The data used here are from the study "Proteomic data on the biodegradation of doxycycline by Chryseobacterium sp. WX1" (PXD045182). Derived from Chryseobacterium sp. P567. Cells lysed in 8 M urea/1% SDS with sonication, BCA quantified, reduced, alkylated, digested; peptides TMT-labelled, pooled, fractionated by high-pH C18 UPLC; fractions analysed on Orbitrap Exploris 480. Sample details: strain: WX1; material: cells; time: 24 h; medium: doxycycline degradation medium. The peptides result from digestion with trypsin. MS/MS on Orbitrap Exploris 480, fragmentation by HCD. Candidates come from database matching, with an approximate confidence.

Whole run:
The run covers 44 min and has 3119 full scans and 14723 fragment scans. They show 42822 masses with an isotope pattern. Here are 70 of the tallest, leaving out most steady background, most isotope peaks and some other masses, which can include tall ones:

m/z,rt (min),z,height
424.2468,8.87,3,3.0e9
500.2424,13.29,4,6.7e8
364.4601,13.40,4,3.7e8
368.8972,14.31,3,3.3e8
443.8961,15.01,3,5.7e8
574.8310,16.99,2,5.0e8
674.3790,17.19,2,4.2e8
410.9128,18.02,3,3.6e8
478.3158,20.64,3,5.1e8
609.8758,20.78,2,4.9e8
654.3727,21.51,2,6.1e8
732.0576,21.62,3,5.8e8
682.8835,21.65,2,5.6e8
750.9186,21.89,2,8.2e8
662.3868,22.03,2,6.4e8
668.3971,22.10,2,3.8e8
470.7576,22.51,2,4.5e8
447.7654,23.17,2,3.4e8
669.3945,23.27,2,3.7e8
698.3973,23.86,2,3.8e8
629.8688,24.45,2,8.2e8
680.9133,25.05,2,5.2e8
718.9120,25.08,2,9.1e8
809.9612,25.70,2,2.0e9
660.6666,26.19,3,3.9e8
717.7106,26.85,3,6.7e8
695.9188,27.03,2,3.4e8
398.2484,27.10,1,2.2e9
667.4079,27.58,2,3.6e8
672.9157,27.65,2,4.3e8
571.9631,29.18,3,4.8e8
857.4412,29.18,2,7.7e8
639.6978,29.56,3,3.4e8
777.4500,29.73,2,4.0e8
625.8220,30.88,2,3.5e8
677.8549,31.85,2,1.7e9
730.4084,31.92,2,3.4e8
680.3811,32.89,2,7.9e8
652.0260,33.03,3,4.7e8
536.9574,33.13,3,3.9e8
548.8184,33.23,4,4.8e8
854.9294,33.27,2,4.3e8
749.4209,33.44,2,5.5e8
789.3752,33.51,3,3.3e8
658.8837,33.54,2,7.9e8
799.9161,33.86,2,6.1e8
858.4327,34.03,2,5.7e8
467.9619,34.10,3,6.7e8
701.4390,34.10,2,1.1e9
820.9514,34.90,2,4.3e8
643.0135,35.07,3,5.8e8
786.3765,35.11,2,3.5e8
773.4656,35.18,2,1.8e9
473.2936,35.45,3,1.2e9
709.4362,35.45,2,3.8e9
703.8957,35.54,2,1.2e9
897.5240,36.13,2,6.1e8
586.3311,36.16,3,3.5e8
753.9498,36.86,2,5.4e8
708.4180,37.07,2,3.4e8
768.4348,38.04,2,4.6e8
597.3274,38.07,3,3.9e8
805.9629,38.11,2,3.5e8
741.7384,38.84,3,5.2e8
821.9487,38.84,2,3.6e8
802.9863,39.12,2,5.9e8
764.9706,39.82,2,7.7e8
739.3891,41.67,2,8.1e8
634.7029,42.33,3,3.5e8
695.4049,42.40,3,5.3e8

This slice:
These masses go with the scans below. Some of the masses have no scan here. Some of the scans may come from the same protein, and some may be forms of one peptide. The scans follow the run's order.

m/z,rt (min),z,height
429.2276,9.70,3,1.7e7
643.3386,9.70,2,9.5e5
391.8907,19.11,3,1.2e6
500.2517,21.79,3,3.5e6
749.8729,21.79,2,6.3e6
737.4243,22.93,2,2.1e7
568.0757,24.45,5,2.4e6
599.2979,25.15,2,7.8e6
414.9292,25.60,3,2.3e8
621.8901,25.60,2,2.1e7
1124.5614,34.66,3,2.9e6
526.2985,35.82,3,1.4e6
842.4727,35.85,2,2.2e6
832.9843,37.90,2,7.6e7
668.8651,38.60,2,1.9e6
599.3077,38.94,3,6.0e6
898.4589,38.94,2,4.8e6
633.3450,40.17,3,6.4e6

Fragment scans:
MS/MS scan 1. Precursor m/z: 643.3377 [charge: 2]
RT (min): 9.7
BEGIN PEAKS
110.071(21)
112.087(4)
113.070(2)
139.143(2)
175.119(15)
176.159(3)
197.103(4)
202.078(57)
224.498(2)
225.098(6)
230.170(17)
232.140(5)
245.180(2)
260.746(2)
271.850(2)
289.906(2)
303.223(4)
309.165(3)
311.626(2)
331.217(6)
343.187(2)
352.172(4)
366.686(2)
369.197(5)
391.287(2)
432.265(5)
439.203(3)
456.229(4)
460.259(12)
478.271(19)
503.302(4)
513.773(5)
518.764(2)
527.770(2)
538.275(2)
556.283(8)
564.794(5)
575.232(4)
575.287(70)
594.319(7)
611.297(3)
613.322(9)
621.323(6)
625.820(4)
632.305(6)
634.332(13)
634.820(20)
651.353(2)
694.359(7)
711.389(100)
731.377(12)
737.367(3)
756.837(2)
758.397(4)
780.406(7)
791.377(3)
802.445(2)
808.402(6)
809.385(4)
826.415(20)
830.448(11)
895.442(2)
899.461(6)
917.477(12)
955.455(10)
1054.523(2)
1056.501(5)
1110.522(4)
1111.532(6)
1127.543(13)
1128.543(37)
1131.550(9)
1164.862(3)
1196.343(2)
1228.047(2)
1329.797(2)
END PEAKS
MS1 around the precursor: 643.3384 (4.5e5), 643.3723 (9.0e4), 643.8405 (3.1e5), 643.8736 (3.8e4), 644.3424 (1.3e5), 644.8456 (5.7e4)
Ranked matches:
1. [TMT6plex]-TEN[Deamidated]GVVSHGR (prob. 0.99)
Protein: Polysaccharide export protein (EU348_05110, A0A411DJR2, Chryseobacterium indologenes)
Assigned peaks: 711.389: y7, 575.287: b3, 110.071: Imm-H, 826.415: y8, 634.820: parent-NH3 2+, 230.170: tag ion, 175.119: y1, 634.332: parent-H2O 2+, 917.477: b7, 460.259: b2, 731.377: b5, 830.448: b6, 955.455: y9, 556.283: b9 2+, 694.359: y7-NH3, 899.461: b7-H2O, 331.217: b1, 632.305: b4, 808.402: y8-H2O, 225.098: int(SH), 432.265: a2, 369.197: y3, 232.140: y2, 112.087: Imm-R-NH3, 456.229: y4, 303.223: a1, 809.385: y8-NH3, 352.172: y3-NH3, 197.103: int(SH-CO), 439.203: y4-NH3, 802.445: a6, 1054.523: b8, 518.764: b8-H2O 2+, 538.275: y5-NH3, 527.770: b8 2+

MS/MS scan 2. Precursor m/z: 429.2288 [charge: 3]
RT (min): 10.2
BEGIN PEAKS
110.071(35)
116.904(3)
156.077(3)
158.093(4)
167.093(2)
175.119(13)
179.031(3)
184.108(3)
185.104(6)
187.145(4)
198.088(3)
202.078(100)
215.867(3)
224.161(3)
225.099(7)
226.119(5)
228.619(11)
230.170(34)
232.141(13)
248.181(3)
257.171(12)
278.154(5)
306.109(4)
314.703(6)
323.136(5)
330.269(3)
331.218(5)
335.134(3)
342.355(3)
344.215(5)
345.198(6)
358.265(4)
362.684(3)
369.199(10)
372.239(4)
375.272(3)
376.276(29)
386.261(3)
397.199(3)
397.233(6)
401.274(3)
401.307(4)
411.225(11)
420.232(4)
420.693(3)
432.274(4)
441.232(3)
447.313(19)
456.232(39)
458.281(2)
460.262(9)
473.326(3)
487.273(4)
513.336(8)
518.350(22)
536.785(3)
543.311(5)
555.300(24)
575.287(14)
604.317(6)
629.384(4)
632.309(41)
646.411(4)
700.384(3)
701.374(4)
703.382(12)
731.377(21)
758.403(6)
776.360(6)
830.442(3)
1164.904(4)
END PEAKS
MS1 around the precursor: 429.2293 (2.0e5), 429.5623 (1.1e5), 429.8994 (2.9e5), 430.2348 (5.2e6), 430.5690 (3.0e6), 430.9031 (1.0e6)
The same neutral mass as scan 1, in a different charge state. The peaks in common include that scan's b3, b4, b5, b6, y1, y2, y3 and y4.
Ranked matches:
1. [TMT6plex]-TEN[Deamidated]GVVSHGR (prob. 0.99)
Protein: Polysaccharide export protein (EU348_05110, A0A411DJR2, Chryseobacterium indologenes)
Assigned peaks: 632.309: b4, 456.232: y4, 110.071: Imm-H, 230.170: tag ion, 555.300: y5, 731.377: b5, 575.287: b3, 175.119: y1, 232.141: y2, 703.382: a5, 228.619: y4 2+, 369.199: y3, 460.262: b2, 604.317: a4, 185.104: y3 2+, 278.154: y5 2+, 331.218: b1, 158.093: y1-NH3, 830.442: b6

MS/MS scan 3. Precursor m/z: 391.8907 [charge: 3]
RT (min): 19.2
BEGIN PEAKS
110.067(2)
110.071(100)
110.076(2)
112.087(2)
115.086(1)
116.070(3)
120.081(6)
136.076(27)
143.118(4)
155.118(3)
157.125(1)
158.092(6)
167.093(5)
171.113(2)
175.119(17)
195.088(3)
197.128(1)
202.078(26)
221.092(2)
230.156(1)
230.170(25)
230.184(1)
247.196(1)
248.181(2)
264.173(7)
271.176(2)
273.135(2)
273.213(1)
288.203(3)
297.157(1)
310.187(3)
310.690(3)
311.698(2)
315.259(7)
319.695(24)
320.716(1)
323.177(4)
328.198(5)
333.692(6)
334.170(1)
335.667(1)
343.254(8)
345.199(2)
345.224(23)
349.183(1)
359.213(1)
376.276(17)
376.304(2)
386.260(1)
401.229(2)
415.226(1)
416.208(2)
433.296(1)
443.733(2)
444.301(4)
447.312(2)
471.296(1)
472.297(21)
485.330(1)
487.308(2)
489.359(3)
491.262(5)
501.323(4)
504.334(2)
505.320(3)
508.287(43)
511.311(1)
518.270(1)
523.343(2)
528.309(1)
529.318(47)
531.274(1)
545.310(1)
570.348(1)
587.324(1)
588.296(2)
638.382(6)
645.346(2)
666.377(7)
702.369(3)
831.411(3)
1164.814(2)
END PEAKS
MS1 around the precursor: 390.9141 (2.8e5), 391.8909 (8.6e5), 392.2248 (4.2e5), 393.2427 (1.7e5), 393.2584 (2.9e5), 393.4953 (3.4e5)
Ranked matches:
1. [TMT6plex]-LEGHYGIR (prob. 0.99)
Protein: Aminopeptidase P family protein (EU348_03315, A0A411DIP1, Chryseobacterium indologenes)
Assigned peaks: 110.071: Imm-H, 529.318: b3, 508.287: y4, 136.076: Imm-Y, 230.170: tag ion, 345.224: y3, 472.297: b2, 175.119: y1, 343.254: b1, 666.377: b4, 315.259: a1, 158.092: y1-NH3, 333.692: b4 2+, 638.382: a4, 328.198: y3-NH3, 167.093: int(GH-CO), 491.262: y4-NH3, 323.177: y5 2+, 501.323: a3, 143.118: int(GI-CO), 444.301: a2, 195.088: int(GH), 831.411: y7, 288.203: y2, 702.369: y6, 443.733: b6 2+, 645.346: y5, 221.092: int(YG), 271.176: y2-NH3, 171.113: int(GI), 112.087: Imm-R-NH3, 416.208: y7 2+, 511.311: b3-H2O, 415.226: b5 2+

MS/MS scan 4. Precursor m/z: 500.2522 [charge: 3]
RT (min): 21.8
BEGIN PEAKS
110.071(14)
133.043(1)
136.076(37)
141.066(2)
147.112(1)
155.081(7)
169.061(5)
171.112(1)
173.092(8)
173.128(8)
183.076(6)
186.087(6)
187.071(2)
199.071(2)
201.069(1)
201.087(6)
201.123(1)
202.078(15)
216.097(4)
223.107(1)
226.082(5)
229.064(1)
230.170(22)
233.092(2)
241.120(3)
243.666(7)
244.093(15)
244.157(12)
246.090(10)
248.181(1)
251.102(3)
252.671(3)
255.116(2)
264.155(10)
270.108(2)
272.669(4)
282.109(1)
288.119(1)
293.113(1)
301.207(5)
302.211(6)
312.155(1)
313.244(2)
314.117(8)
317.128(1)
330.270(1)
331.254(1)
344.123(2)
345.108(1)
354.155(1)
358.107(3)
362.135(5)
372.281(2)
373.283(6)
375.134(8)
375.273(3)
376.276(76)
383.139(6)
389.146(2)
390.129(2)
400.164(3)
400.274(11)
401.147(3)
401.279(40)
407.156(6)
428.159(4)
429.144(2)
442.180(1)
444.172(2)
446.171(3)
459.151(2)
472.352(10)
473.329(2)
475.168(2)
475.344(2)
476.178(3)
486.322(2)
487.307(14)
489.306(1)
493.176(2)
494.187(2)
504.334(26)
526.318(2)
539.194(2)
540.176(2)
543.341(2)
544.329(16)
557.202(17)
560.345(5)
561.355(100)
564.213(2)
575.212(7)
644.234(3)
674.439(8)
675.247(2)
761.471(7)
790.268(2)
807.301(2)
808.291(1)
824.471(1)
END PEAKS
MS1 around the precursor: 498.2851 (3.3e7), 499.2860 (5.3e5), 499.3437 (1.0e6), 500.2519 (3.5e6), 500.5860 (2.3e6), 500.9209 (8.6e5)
Ranked matches:
1. EAMNEYSIGQK[TMT6plex] (prob. 0.99)
Protein: Aminopeptidase P family protein (EU348_03315, A0A411DIP1, Chryseobacterium indologenes)
Assigned peaks: 561.355: y3, 376.276: y1, 136.076: Imm-Y, 504.334: y2, 230.170: tag ion, 557.202: b5-H2O, 544.329: y3-NH3, 244.093: int(NE), 487.307: y2-NH3, 244.157: y2-NH3 2+, 246.090: int(MN), 173.092: a2, 314.117: b3-H2O, 674.439: y4, 375.134: int(MNE), 173.128: int(SI-CO), 761.471: y5, 575.212: b5, 201.087: b2, 186.087: int(GQ), 183.076: b2-H2O, 407.156: int(NEY), 226.082: int(NE-H2O), 216.097: int(NE-CO), 428.159: b4-H2O, 272.669: y3-NH3 2+, 446.171: b4, 252.671: y2 2+, 251.102: int(YS), 486.322: y2-H2O, 807.301: b7-H2O, 233.092: int(YS-H2O), 543.341: y3-H2O, 389.146: int(NEY-H2O), 494.187: int(NEYS), 429.144: b4-NH3, 223.107: int(YS-CO), 201.123: int(SI), 317.128: int(AMN), 171.112: int(IG), 293.113: int(EY)

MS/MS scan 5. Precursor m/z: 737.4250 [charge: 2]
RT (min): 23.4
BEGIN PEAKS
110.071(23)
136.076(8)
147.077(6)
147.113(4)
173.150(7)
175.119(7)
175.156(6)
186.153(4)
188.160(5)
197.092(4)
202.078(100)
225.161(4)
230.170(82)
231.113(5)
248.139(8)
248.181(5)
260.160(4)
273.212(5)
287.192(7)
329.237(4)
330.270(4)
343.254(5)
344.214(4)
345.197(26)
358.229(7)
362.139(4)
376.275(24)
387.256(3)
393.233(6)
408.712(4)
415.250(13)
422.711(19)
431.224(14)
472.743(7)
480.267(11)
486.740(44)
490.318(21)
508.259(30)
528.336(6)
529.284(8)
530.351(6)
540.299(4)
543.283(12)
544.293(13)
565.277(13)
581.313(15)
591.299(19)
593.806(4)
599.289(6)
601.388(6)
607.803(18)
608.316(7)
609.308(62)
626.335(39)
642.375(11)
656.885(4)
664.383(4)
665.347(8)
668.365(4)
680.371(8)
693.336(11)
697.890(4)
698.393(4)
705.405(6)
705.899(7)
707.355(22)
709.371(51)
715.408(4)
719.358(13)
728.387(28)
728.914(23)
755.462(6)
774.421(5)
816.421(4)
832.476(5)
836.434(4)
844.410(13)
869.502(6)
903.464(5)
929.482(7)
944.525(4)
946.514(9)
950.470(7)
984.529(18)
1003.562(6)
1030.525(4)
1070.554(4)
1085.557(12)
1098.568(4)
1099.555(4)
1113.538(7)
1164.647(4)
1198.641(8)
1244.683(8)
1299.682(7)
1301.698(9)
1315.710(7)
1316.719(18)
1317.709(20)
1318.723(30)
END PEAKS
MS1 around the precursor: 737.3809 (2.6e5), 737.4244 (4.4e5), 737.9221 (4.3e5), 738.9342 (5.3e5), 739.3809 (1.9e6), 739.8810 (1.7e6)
Ranked matches:
1. [TMT6plex]-GQLNLNDNK[TMT6plex] (prob. 0.90)
Protein: TonB-dependent siderophore receptor (EU348_10515, A0A411DMP3, Chryseobacterium indologenes)
Assigned peaks: 230.170: tag ion, 376.275: y1, 728.914: parent-NH3 2+, 490.318: y2, 984.529: b7, 415.250: b2, 642.375: b4, 946.514: y6, 929.482: y6-NH3, 287.192: b1, 528.336: b3, 755.462: b5, 869.502: b6, 832.476: y5, 1098.568: b8, 387.256: a2

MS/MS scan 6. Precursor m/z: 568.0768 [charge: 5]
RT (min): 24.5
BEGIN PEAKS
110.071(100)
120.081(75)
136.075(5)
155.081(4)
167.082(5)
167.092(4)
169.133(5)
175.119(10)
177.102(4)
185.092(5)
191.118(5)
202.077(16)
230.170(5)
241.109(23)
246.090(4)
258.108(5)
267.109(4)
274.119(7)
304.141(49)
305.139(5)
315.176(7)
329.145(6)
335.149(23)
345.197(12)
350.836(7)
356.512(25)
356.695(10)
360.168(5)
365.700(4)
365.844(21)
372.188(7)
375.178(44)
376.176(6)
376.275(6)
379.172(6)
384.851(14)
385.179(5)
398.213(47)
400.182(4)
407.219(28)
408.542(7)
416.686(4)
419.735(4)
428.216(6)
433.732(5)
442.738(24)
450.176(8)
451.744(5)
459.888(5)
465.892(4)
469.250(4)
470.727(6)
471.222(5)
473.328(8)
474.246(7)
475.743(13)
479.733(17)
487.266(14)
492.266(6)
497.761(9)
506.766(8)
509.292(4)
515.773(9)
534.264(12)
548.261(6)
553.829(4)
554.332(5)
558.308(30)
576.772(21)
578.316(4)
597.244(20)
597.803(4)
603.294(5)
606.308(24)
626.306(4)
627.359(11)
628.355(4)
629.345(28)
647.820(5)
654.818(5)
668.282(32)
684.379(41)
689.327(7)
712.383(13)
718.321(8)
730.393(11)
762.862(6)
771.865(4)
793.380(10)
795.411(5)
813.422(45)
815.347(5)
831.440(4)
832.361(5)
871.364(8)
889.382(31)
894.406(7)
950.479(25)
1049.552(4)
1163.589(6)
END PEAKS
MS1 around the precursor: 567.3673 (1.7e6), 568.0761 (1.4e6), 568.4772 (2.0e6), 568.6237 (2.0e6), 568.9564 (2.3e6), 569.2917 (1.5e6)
Ranked matches:
1. [TMT6plex]-DFNHGTGHGVGSFMNVHEGPQNIR (prob. 0.99)
Protein: Aminopeptidase P family protein (EU348_03315, A0A411DIP1, Chryseobacterium indologenes)
Assigned peaks: 110.071: Imm-H, 120.081: Imm-F, 398.213: y7-H2O 2+, 813.422: y7, 684.379: y6, 407.219: y7 2+, 950.479: y8, 606.308: b3, 365.844: b8 3+, 576.772: b9 2+, 479.733: b7 2+, 384.851: b9 3+, 475.743: y8 2+, 345.197: b1, 627.359: y5, 793.380: y14 2+, 175.119: y1, 689.327: b12-H2O 2+, 372.188: b4 2+, 894.406: b15 2+, 470.727: b7-H2O 2+, 1163.589: y10, 492.266: b2, 548.261: b8 2+, 762.862: b13-H2O 2+, 654.818: b11 2+, 647.820: y11 2+, 795.411: y7-H2O, 230.170: tag ion, 471.222: b7-NH3 2+, 626.306: b10 2+, 771.865: b13 2+, 267.109: int(HE), 465.892: b12 3+, 246.090: int(MN), 1049.552: y9, 155.081: int(GP), 578.316: a3

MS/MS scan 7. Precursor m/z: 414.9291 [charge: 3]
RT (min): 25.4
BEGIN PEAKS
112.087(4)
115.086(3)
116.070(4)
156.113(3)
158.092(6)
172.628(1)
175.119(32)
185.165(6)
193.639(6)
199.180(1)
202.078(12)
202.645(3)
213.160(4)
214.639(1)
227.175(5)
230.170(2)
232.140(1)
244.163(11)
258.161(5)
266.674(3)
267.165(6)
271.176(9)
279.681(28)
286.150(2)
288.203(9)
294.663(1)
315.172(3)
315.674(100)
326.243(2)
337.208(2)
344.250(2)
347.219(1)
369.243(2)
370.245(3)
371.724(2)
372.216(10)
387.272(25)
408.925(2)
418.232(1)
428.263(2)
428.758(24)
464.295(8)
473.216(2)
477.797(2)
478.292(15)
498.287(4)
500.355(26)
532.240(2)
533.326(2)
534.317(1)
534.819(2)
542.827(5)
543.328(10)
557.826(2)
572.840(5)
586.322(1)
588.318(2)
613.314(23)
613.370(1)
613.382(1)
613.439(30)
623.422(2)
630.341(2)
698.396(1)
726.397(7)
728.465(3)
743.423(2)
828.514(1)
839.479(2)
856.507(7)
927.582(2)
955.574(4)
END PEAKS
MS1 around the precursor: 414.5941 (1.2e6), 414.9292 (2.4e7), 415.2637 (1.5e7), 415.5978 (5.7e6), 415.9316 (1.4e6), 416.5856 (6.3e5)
Ranked matches:
1. [TMT6plex]-REDILVIR (prob. 0.99)
Protein: Polysaccharide export protein (EU348_05110, A0A411DJR2, Chryseobacterium indologenes)
Assigned peaks: 315.674: b3 2+, 175.119: y1, 613.439: y5, 500.355: y4, 387.272: y3, 428.758: b5 2+, 613.314: b3-NH3, 478.292: b6 2+, 372.216: b4 2+, 271.176: y2-NH3, 288.203: y2, 726.397: b4-NH3, 856.507: b5, 193.639: b1 2+, 158.092: y1-NH3, 185.165: int(LV-CO), 258.161: b2 2+, 227.175: int(IL), 498.287: b2-NH3, 112.087: Imm-R-NH3, 213.160: int(LV), 955.574: b6, 370.245: y3-NH3, 728.465: y6, 408.925: parent-H2O 3+, 743.423: b4, 839.479: b5-NH3, 630.341: b3, 326.243: int(ILV), 230.170: tag ion, 927.582: a6, 828.514: a5, 199.180: int(IL-CO)

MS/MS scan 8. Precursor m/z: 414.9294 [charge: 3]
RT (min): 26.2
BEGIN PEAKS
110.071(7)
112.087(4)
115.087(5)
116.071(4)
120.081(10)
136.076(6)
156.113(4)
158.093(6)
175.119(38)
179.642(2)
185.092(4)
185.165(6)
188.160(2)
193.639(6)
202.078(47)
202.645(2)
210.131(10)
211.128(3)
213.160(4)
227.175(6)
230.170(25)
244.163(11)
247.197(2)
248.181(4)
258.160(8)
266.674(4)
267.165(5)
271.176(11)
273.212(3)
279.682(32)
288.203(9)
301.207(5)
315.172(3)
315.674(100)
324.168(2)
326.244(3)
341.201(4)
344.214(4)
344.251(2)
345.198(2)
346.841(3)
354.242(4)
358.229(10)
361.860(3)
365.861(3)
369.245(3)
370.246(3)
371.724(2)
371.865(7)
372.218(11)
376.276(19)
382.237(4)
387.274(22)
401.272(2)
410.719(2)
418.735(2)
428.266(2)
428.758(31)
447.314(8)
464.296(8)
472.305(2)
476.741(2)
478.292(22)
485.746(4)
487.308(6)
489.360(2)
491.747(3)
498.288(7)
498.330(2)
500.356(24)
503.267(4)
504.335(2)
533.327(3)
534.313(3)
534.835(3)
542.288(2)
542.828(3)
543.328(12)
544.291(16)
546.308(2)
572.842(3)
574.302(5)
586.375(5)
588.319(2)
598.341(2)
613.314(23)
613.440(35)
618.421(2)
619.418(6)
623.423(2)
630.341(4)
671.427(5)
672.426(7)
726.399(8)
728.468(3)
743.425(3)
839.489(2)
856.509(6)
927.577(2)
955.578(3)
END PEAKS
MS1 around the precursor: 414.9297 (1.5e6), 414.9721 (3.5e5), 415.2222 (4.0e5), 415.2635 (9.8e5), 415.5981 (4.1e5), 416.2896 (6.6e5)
Same precursor as scan 7. Recurring here: scan 7's b6, b6 2+, y1, y2, y3, y4, y5 and y6.
Ranked matches:
1. [TMT6plex]-REDILVIR (prob. 0.99)
Protein: Polysaccharide export protein (EU348_05110, A0A411DJR2, Chryseobacterium indologenes)
Assigned peaks: 315.674: b3 2+, 175.119: y1, 613.440: y5, 428.758: b5 2+, 230.170: tag ion, 500.356: y4, 613.314: b3-NH3, 387.274: y3, 478.292: b6 2+, 372.218: b4 2+, 271.176: y2-NH3, 288.203: y2, 726.399: b4-NH3, 258.160: b2 2+, 498.288: b2-NH3, 856.509: b5, 185.165: int(LV-CO), 158.093: y1-NH3, 227.175: int(IL), 193.639: b1 2+, 213.160: int(LV), 112.087: Imm-R-NH3, 630.341: b3, 728.468: y6, 955.578: b6, 370.246: y3-NH3, 534.835: b7 2+, 743.425: b4, 326.244: int(ILV), 839.489: b5-NH3, 927.577: a6

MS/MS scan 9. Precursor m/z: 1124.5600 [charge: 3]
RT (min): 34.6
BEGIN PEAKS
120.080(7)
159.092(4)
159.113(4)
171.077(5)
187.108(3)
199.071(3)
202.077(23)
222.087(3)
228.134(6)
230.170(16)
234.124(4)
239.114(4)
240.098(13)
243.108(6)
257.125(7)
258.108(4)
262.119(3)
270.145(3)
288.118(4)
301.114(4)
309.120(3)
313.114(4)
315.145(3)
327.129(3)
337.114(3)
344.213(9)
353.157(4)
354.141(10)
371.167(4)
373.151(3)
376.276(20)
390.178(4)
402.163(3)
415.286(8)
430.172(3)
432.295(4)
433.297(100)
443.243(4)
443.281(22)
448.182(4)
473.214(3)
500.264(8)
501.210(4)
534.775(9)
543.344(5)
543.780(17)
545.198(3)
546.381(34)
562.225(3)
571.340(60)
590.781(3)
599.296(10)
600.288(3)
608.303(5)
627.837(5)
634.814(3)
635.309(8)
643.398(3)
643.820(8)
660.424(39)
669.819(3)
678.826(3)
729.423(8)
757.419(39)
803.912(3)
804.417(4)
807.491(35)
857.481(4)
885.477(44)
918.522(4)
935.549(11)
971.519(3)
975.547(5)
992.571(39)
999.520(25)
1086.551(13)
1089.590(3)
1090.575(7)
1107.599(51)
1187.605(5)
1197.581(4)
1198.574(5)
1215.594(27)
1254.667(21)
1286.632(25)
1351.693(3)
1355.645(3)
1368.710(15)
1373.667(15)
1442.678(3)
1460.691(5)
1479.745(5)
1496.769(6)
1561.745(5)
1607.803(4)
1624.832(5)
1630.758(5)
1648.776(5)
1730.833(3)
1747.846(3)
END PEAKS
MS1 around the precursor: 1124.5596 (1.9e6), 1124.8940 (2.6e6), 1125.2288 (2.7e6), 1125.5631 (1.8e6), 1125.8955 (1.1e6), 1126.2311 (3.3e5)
Ranked matches:
1. [TMT6plex]-NVQWQNSEASSTSVQQNFNGEFNIGK[TMT6plex] (prob. 0.99)
Protein: TonB-dependent siderophore receptor (EU348_10515, A0A411DMP3, Chryseobacterium indologenes)
Assigned peaks: 433.297: y2, 571.340: b3, 1107.599: y8, 885.477: b5, 757.419: b4, 660.424: y4, 807.491: y5, 546.381: y3, 1215.594: b8, 1286.632: b9, 999.520: b6, 443.281: b2, 1254.667: y9, 376.276: y1, 230.170: tag ion, 1368.710: y10, 1373.667: b10, 1086.551: b7, 344.213: b1, 415.286: a2, 729.423: a4, 1090.575: y8-NH3, 257.125: int(QQ), 120.080: Imm-F, 1496.769: y11, 228.134: int(VQ), 243.108: int(QN), 1198.574: b8-NH3, 1561.745: b12, 1479.745: y11-NH3, 975.547: y7-H2O, 1648.776: b13, 1460.691: b11, 1630.758: b13-H2O, 627.837: y9 2+, 1187.605: a8, 1624.832: y12, 543.344: a3, 301.114: int(NGE), 1607.803: y12-NH3, 1197.581: b8-H2O, 371.167: int(QQN), 918.522: y6-H2O, 159.092: Imm-W, 390.178: int(QNF), 857.481: a5, 159.113: int(SV-CO), 234.124: int(NF-CO), 288.118: int(SEA), 448.182: int(FNGE), 804.417: y12-H2O 2+ isotope, 1747.846: b14, 1442.678: b11-H2O, 262.119: int(NF), 187.108: int(SV), 315.145: int(QW), 1351.693: y10-NH3, 971.519: a6, 803.912: y12-H2O 2+, 1355.645: b10-H2O, 402.163: int(NSEA), 1089.590: y8-H2O, 643.398: y4-NH3

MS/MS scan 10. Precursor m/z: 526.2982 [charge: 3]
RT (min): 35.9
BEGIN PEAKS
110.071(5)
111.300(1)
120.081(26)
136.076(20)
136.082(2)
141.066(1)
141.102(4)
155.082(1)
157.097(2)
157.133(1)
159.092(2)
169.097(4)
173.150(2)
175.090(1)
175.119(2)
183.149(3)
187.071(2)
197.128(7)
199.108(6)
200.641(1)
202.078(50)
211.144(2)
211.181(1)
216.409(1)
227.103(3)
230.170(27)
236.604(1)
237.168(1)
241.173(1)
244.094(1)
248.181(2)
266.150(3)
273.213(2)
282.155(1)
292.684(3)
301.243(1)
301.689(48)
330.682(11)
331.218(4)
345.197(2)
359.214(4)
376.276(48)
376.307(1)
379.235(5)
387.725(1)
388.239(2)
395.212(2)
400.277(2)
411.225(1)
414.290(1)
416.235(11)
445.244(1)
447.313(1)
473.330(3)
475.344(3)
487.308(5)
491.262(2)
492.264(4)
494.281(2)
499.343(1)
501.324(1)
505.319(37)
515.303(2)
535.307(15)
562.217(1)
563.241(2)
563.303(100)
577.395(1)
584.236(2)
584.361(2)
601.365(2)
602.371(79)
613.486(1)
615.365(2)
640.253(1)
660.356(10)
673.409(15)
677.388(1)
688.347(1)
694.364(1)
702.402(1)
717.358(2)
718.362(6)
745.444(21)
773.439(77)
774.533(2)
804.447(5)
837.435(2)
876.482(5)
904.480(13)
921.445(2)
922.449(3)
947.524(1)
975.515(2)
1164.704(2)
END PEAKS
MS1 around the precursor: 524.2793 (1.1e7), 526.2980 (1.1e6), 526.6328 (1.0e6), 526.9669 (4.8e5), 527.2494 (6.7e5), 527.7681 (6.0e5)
Ranked matches:
1. [TMT6plex]-EGFPLMAPEK[TMT6plex] (prob. 0.75)
Assigned peaks: 563.303: b3, 602.371: y3, 773.439: b5, 376.276: y1, 301.689: y3 2+, 505.319: y2, 230.170: tag ion, 120.081: Imm-F, 745.444: a5, 673.409: y4, 535.307: a3, 904.480: b6, 416.235: b2, 660.356: b4, 199.108: int(PE-CO), 876.482: a6, 487.308: y2-H2O, 804.447: y5, 359.214: b1, 141.102: int(AP-CO), 169.097: int(AP), 331.218: a1, 183.149: int(PL-CO), 227.103: int(PE), 292.684: y3-H2O 2+, 584.361: y3-H2O, 975.515: b7, 388.239: a2, 211.144: int(PL), 947.524: a7

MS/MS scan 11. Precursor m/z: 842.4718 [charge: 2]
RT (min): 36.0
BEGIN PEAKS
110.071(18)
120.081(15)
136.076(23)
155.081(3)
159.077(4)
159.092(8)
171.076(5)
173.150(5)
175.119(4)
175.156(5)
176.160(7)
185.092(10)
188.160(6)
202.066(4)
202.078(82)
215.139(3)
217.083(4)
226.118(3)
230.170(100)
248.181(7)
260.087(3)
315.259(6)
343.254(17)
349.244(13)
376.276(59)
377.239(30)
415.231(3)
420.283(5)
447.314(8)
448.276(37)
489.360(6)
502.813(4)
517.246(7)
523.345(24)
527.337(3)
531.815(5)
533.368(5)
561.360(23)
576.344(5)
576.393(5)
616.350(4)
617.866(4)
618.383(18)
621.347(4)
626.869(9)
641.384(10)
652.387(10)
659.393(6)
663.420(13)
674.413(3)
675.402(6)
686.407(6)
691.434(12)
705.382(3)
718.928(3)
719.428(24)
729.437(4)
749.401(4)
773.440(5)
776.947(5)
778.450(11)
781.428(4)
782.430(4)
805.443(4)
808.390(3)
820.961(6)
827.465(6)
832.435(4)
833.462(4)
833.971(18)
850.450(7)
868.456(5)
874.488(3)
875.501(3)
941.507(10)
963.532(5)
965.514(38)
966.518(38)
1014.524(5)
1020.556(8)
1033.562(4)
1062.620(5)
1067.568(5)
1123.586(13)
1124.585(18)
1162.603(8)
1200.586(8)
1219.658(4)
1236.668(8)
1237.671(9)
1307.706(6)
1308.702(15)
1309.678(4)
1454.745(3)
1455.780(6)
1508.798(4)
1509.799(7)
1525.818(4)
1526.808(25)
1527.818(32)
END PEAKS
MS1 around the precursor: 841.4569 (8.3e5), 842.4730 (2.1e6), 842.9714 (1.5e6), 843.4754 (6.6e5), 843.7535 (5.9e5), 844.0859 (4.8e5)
Ranked matches:
1. [TMT6plex]-FALGTPSEEFK[TMT6plex] (prob. 0.99)
Protein: Aminopeptidase P family protein (EU348_03315, A0A411DIP1, Chryseobacterium indologenes)
Assigned peaks: 230.170: tag ion, 376.276: y1, 966.518: y6 isotope, 965.514: y6, 448.276: b2, 377.239: b1, 523.345: y2, 719.428: b5, 561.360: b3, 618.383: b4, 120.081: Imm-F, 349.244: a1, 1123.586: y8, 691.434: a5, 652.387: y3, 1237.671: y9 isotope, 1236.668: y9, 850.450: y5-H2O, 1307.706: y10, 420.283: a2, 533.368: a3, 868.456: y5, 833.462: parent-H2O 2+, 782.430: y4 isotope, 781.428: y4

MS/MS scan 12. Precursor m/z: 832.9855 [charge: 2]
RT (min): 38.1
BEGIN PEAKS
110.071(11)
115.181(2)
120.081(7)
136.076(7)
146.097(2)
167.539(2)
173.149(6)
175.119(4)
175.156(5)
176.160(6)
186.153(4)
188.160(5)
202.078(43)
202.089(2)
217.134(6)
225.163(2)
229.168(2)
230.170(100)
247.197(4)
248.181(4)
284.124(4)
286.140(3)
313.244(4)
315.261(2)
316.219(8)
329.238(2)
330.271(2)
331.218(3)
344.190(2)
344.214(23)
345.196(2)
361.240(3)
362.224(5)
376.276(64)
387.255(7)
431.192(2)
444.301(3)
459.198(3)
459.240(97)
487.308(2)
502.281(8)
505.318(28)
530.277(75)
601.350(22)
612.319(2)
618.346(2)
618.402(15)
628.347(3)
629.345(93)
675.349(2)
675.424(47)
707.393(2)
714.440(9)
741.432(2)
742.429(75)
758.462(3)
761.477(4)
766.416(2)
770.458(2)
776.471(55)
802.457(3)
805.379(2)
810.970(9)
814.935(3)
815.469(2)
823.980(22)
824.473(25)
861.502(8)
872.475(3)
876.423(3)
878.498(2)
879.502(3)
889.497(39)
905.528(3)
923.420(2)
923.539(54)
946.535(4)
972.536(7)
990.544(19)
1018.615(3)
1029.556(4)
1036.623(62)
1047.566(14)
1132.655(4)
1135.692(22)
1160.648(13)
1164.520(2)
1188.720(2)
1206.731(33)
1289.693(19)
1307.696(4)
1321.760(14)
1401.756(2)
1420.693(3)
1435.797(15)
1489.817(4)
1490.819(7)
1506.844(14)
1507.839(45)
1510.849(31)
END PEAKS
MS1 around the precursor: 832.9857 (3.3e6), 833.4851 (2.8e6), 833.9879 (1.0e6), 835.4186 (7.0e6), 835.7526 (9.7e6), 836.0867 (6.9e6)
Ranked matches:
1. [TMT6plex]-NDAVLFTGLEK[TMT6plex] (prob. 0.99)
Protein: Aminopeptidase P family protein (EU348_03315, A0A411DIP1, Chryseobacterium indologenes)
Assigned peaks: 230.170: tag ion, 459.240: b2, 629.345: b4, 530.277: b3, 742.429: b5, 376.276: y1, 1036.623: y7, 776.471: y5, 923.539: y6, 675.424: y4, 889.497: b6, 1206.731: y9, 505.318: y2, 824.473: parent-NH3 2+, 344.214: b1, 601.350: a4, 1135.692: y8, 823.980: parent-H2O 2+, 990.544: b7, 1289.693: b10, 618.402: y3, 1047.566: b8, 1321.760: y10, 1160.648: b9, 861.502: a6, 502.281: a3, 316.219: a1, 972.536: b7-H2O, 120.081: Imm-F, 1029.556: b8-H2O, 1132.655: a9, 905.528: y6-H2O, 1018.615: y7-H2O, 758.462: y5-H2O, 286.140: int(DAV), 872.475: b6-NH3, 612.319: b4-NH3, 487.308: y2-H2O, 1188.720: y9-H2O

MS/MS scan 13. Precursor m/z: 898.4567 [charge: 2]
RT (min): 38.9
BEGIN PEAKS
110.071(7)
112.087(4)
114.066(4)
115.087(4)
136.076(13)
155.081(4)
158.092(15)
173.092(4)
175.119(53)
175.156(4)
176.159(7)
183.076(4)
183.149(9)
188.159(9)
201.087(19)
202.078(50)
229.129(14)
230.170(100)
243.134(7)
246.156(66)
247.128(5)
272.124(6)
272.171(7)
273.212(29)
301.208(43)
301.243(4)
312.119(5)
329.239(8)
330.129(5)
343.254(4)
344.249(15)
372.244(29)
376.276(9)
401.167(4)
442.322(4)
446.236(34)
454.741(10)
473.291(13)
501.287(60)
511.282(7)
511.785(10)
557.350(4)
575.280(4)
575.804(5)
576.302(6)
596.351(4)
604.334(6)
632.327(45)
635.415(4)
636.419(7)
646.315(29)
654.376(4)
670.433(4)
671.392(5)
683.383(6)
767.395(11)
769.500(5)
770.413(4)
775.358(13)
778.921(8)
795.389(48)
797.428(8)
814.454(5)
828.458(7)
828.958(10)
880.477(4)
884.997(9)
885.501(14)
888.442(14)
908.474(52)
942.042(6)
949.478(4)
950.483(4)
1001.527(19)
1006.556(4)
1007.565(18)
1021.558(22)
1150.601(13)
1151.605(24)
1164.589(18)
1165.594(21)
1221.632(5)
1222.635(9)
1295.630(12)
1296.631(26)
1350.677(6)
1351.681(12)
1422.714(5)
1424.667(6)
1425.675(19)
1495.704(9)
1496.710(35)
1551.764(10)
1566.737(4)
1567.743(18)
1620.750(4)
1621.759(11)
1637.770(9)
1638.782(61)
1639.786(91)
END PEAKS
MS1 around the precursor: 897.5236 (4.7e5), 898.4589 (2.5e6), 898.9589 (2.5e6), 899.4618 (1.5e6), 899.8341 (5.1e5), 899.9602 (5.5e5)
Ranked matches:
1. [TMT6plex]-AAEMYLIEAEAEAR (prob. 0.99)
Protein: RagB/SusD family nutrient uptake outer membrane protein (EG352_16800, A0AAD1DWK8, Chryseobacterium indologenes)
Assigned peaks: 230.170: tag ion, 246.156: y2, 501.287: b3, 175.119: y1, 908.474: b6, 795.389: b5, 632.327: b4, 301.208: b1, 446.236: y4, 273.212: a1, 372.244: b2, 646.315: y6, 1021.558: b7, 1165.594: y10 isotope, 1001.527: y9, 201.087: int(AE), 1164.589: y10, 158.092: y1-NH3, 344.249: a2, 888.442: y8, 229.129: y2-NH3, 136.076: Imm-Y, 473.291: a3, 775.358: y7, 1150.601: b8, 1295.630: y11, 767.395: a5, 1495.704: y13, 243.134: int(IE), 604.334: a4, 272.124: int(AEA), 1424.667: y12, 1350.677: b10, 312.119: int(EAE-H2O), 1221.632: b9, 330.129: int(EAE), 183.076: int(AE-H2O), 112.087: Imm-R-NH3, 173.092: int(AE-CO), 880.477: a6, 575.280: y5, 401.167: int(EAEA)
Probable co-eluting peptide: [TMT6plex]-VINDYDK[TMT6plex]YSVLIEGNTDNAPLNSPNLPR (4+, m/z 898.22): 272.171: y2, 442.322: b2, 596.351: y5, 671.392: b4, 683.383: y6, 797.428: y7, 949.478: b6, 1007.565: y9

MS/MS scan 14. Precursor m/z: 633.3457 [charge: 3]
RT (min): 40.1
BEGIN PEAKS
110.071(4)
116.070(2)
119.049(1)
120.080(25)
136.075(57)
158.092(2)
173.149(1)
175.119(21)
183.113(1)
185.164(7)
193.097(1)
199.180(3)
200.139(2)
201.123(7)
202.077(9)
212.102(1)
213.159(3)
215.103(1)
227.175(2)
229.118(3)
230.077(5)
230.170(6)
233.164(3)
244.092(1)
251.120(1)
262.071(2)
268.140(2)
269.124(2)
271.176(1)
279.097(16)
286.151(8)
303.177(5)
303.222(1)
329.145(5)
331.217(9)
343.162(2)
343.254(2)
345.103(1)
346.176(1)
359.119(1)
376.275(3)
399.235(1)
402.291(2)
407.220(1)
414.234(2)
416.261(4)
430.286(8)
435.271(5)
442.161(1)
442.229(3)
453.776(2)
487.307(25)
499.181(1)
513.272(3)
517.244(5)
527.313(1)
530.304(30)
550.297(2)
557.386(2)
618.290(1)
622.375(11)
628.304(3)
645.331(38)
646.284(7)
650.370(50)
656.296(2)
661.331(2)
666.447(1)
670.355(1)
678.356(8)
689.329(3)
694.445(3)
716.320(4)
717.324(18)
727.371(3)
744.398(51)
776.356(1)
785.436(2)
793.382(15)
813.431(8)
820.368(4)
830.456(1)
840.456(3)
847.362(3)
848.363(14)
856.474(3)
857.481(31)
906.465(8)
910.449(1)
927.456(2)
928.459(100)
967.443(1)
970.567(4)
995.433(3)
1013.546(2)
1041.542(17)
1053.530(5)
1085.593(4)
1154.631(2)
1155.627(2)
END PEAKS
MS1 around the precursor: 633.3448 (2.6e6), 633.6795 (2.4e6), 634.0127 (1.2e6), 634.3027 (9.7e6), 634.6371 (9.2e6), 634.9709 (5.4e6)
Ranked matches:
1. [TMT6plex]-TVGYYDILVDNIQR (prob. 0.99)
Protein: TonB-dependent siderophore receptor (EU348_10515, A0A411DMP3, Chryseobacterium indologenes)
Assigned peaks: 928.459: b6, 136.075: Imm-Y, 744.398: y6, 650.370: b4, 645.331: y5, 857.481: y7, 530.304: y4, 487.307: b3, 175.119: y1, 1041.542: b7, 279.097: int(YD), 622.375: a4, 331.217: b1, 430.286: b2, 813.431: b5, 286.151: y2-NH3, 185.164: int(LV-CO), 201.123: int(DI-CO), 230.170: tag ion, 230.077: int(DN), 303.177: y2, 329.145: int(VDN), 416.261: y3, 970.567: y8, 1085.593: y9, 628.304: y5-NH3, 513.272: y4-NH3, 229.118: int(DI), 442.229: int(LVDN), 727.371: y6-NH3, 840.456: y7-NH3, 213.159: int(LV), 199.180: int(IL-CO), 1155.627: b8 isotope, 158.092: y1-NH3, 1154.631: b8, 1013.546: a7, 343.162: int(DNI), 227.175: int(IL), 402.291: a2, 785.436: a5, 215.103: int(VD), 303.222: a1, 442.161: int(YYD), 399.235: y3-NH3, 910.449: b6-H2O, 499.181: int(GYYD)

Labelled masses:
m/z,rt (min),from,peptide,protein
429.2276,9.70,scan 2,[TMT6plex]-TEN[Deamidated]GVVSHGR,Polysaccharide export protein (A0A411DJR2)
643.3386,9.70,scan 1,[TMT6plex]-TEN[Deamidated]GVVSHGR,Polysaccharide export protein (A0A411DJR2)
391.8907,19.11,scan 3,[TMT6plex]-LEGHYGIR,Aminopeptidase P family protein (A0A411DIP1)
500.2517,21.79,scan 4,EAMNEYSIGQK[TMT6plex],Aminopeptidase P family protein (A0A411DIP1)
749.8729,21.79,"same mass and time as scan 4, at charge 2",EAMNEYSIGQK[TMT6plex],Aminopeptidase P family protein (A0A411DIP1)
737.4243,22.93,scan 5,[TMT6plex]-GQLNLNDNK[TMT6plex],TonB-dependent siderophore receptor (A0A411DMP3)
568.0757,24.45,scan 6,[TMT6plex]-DFNHGTGHGVGSFMNVHEGPQNIR,Aminopeptidase P family protein (A0A411DIP1)
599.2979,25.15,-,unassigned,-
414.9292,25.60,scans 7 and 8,[TMT6plex]-REDILVIR,Polysaccharide export protein (A0A411DJR2)
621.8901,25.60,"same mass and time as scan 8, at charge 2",[TMT6plex]-REDILVIR,Polysaccharide export protein (A0A411DJR2)
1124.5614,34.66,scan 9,[TMT6plex]-NVQWQNSEASSTSVQQNFNGEFNIGK[TMT6plex],TonB-dependent siderophore receptor (A0A411DMP3)
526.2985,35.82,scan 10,[TMT6plex]-EGFPLMAPEK[TMT6plex] (uncertain),-
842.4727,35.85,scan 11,[TMT6plex]-FALGTPSEEFK[TMT6plex],Aminopeptidase P family protein (A0A411DIP1)
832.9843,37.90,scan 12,[TMT6plex]-NDAVLFTGLEK[TMT6plex],Aminopeptidase P family protein (A0A411DIP1)
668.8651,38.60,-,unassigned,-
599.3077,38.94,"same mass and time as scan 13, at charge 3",[TMT6plex]-AAEMYLIEAEAEAR,RagB/SusD family nutrient uptake outer membrane protein (A0AAD1DWK8)
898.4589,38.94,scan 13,[TMT6plex]-AAEMYLIEAEAEAR,RagB/SusD family nutrient uptake outer membrane protein (A0AAD1DWK8)
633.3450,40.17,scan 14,[TMT6plex]-TVGYYDILVDNIQR,TonB-dependent siderophore receptor (A0A411DMP3)

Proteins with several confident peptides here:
- Scans 1, 2, 7 and 8: 2 peptides of Polysaccharide export protein (EU348_05110, A0A411DJR2, Chryseobacterium indologenes). These scans cover residues 193-210 of its 273 residues.
- Scans 3, 4, 6, 11 and 12: 5 peptides of Aminopeptidase P family protein (EU348_03315, A0A411DIP1, Chryseobacterium indologenes). These scans cover residues 222-232, 333-343, 409-419, 460-483 and 505-512 of its 589 residues.
- Scans 5, 9 and 14: 3 peptides of TonB-dependent siderophore receptor (EU348_10515, A0A411DMP3, Chryseobacterium indologenes). These scans cover residues 422-447, 559-567 and 643-656 of its 822 residues.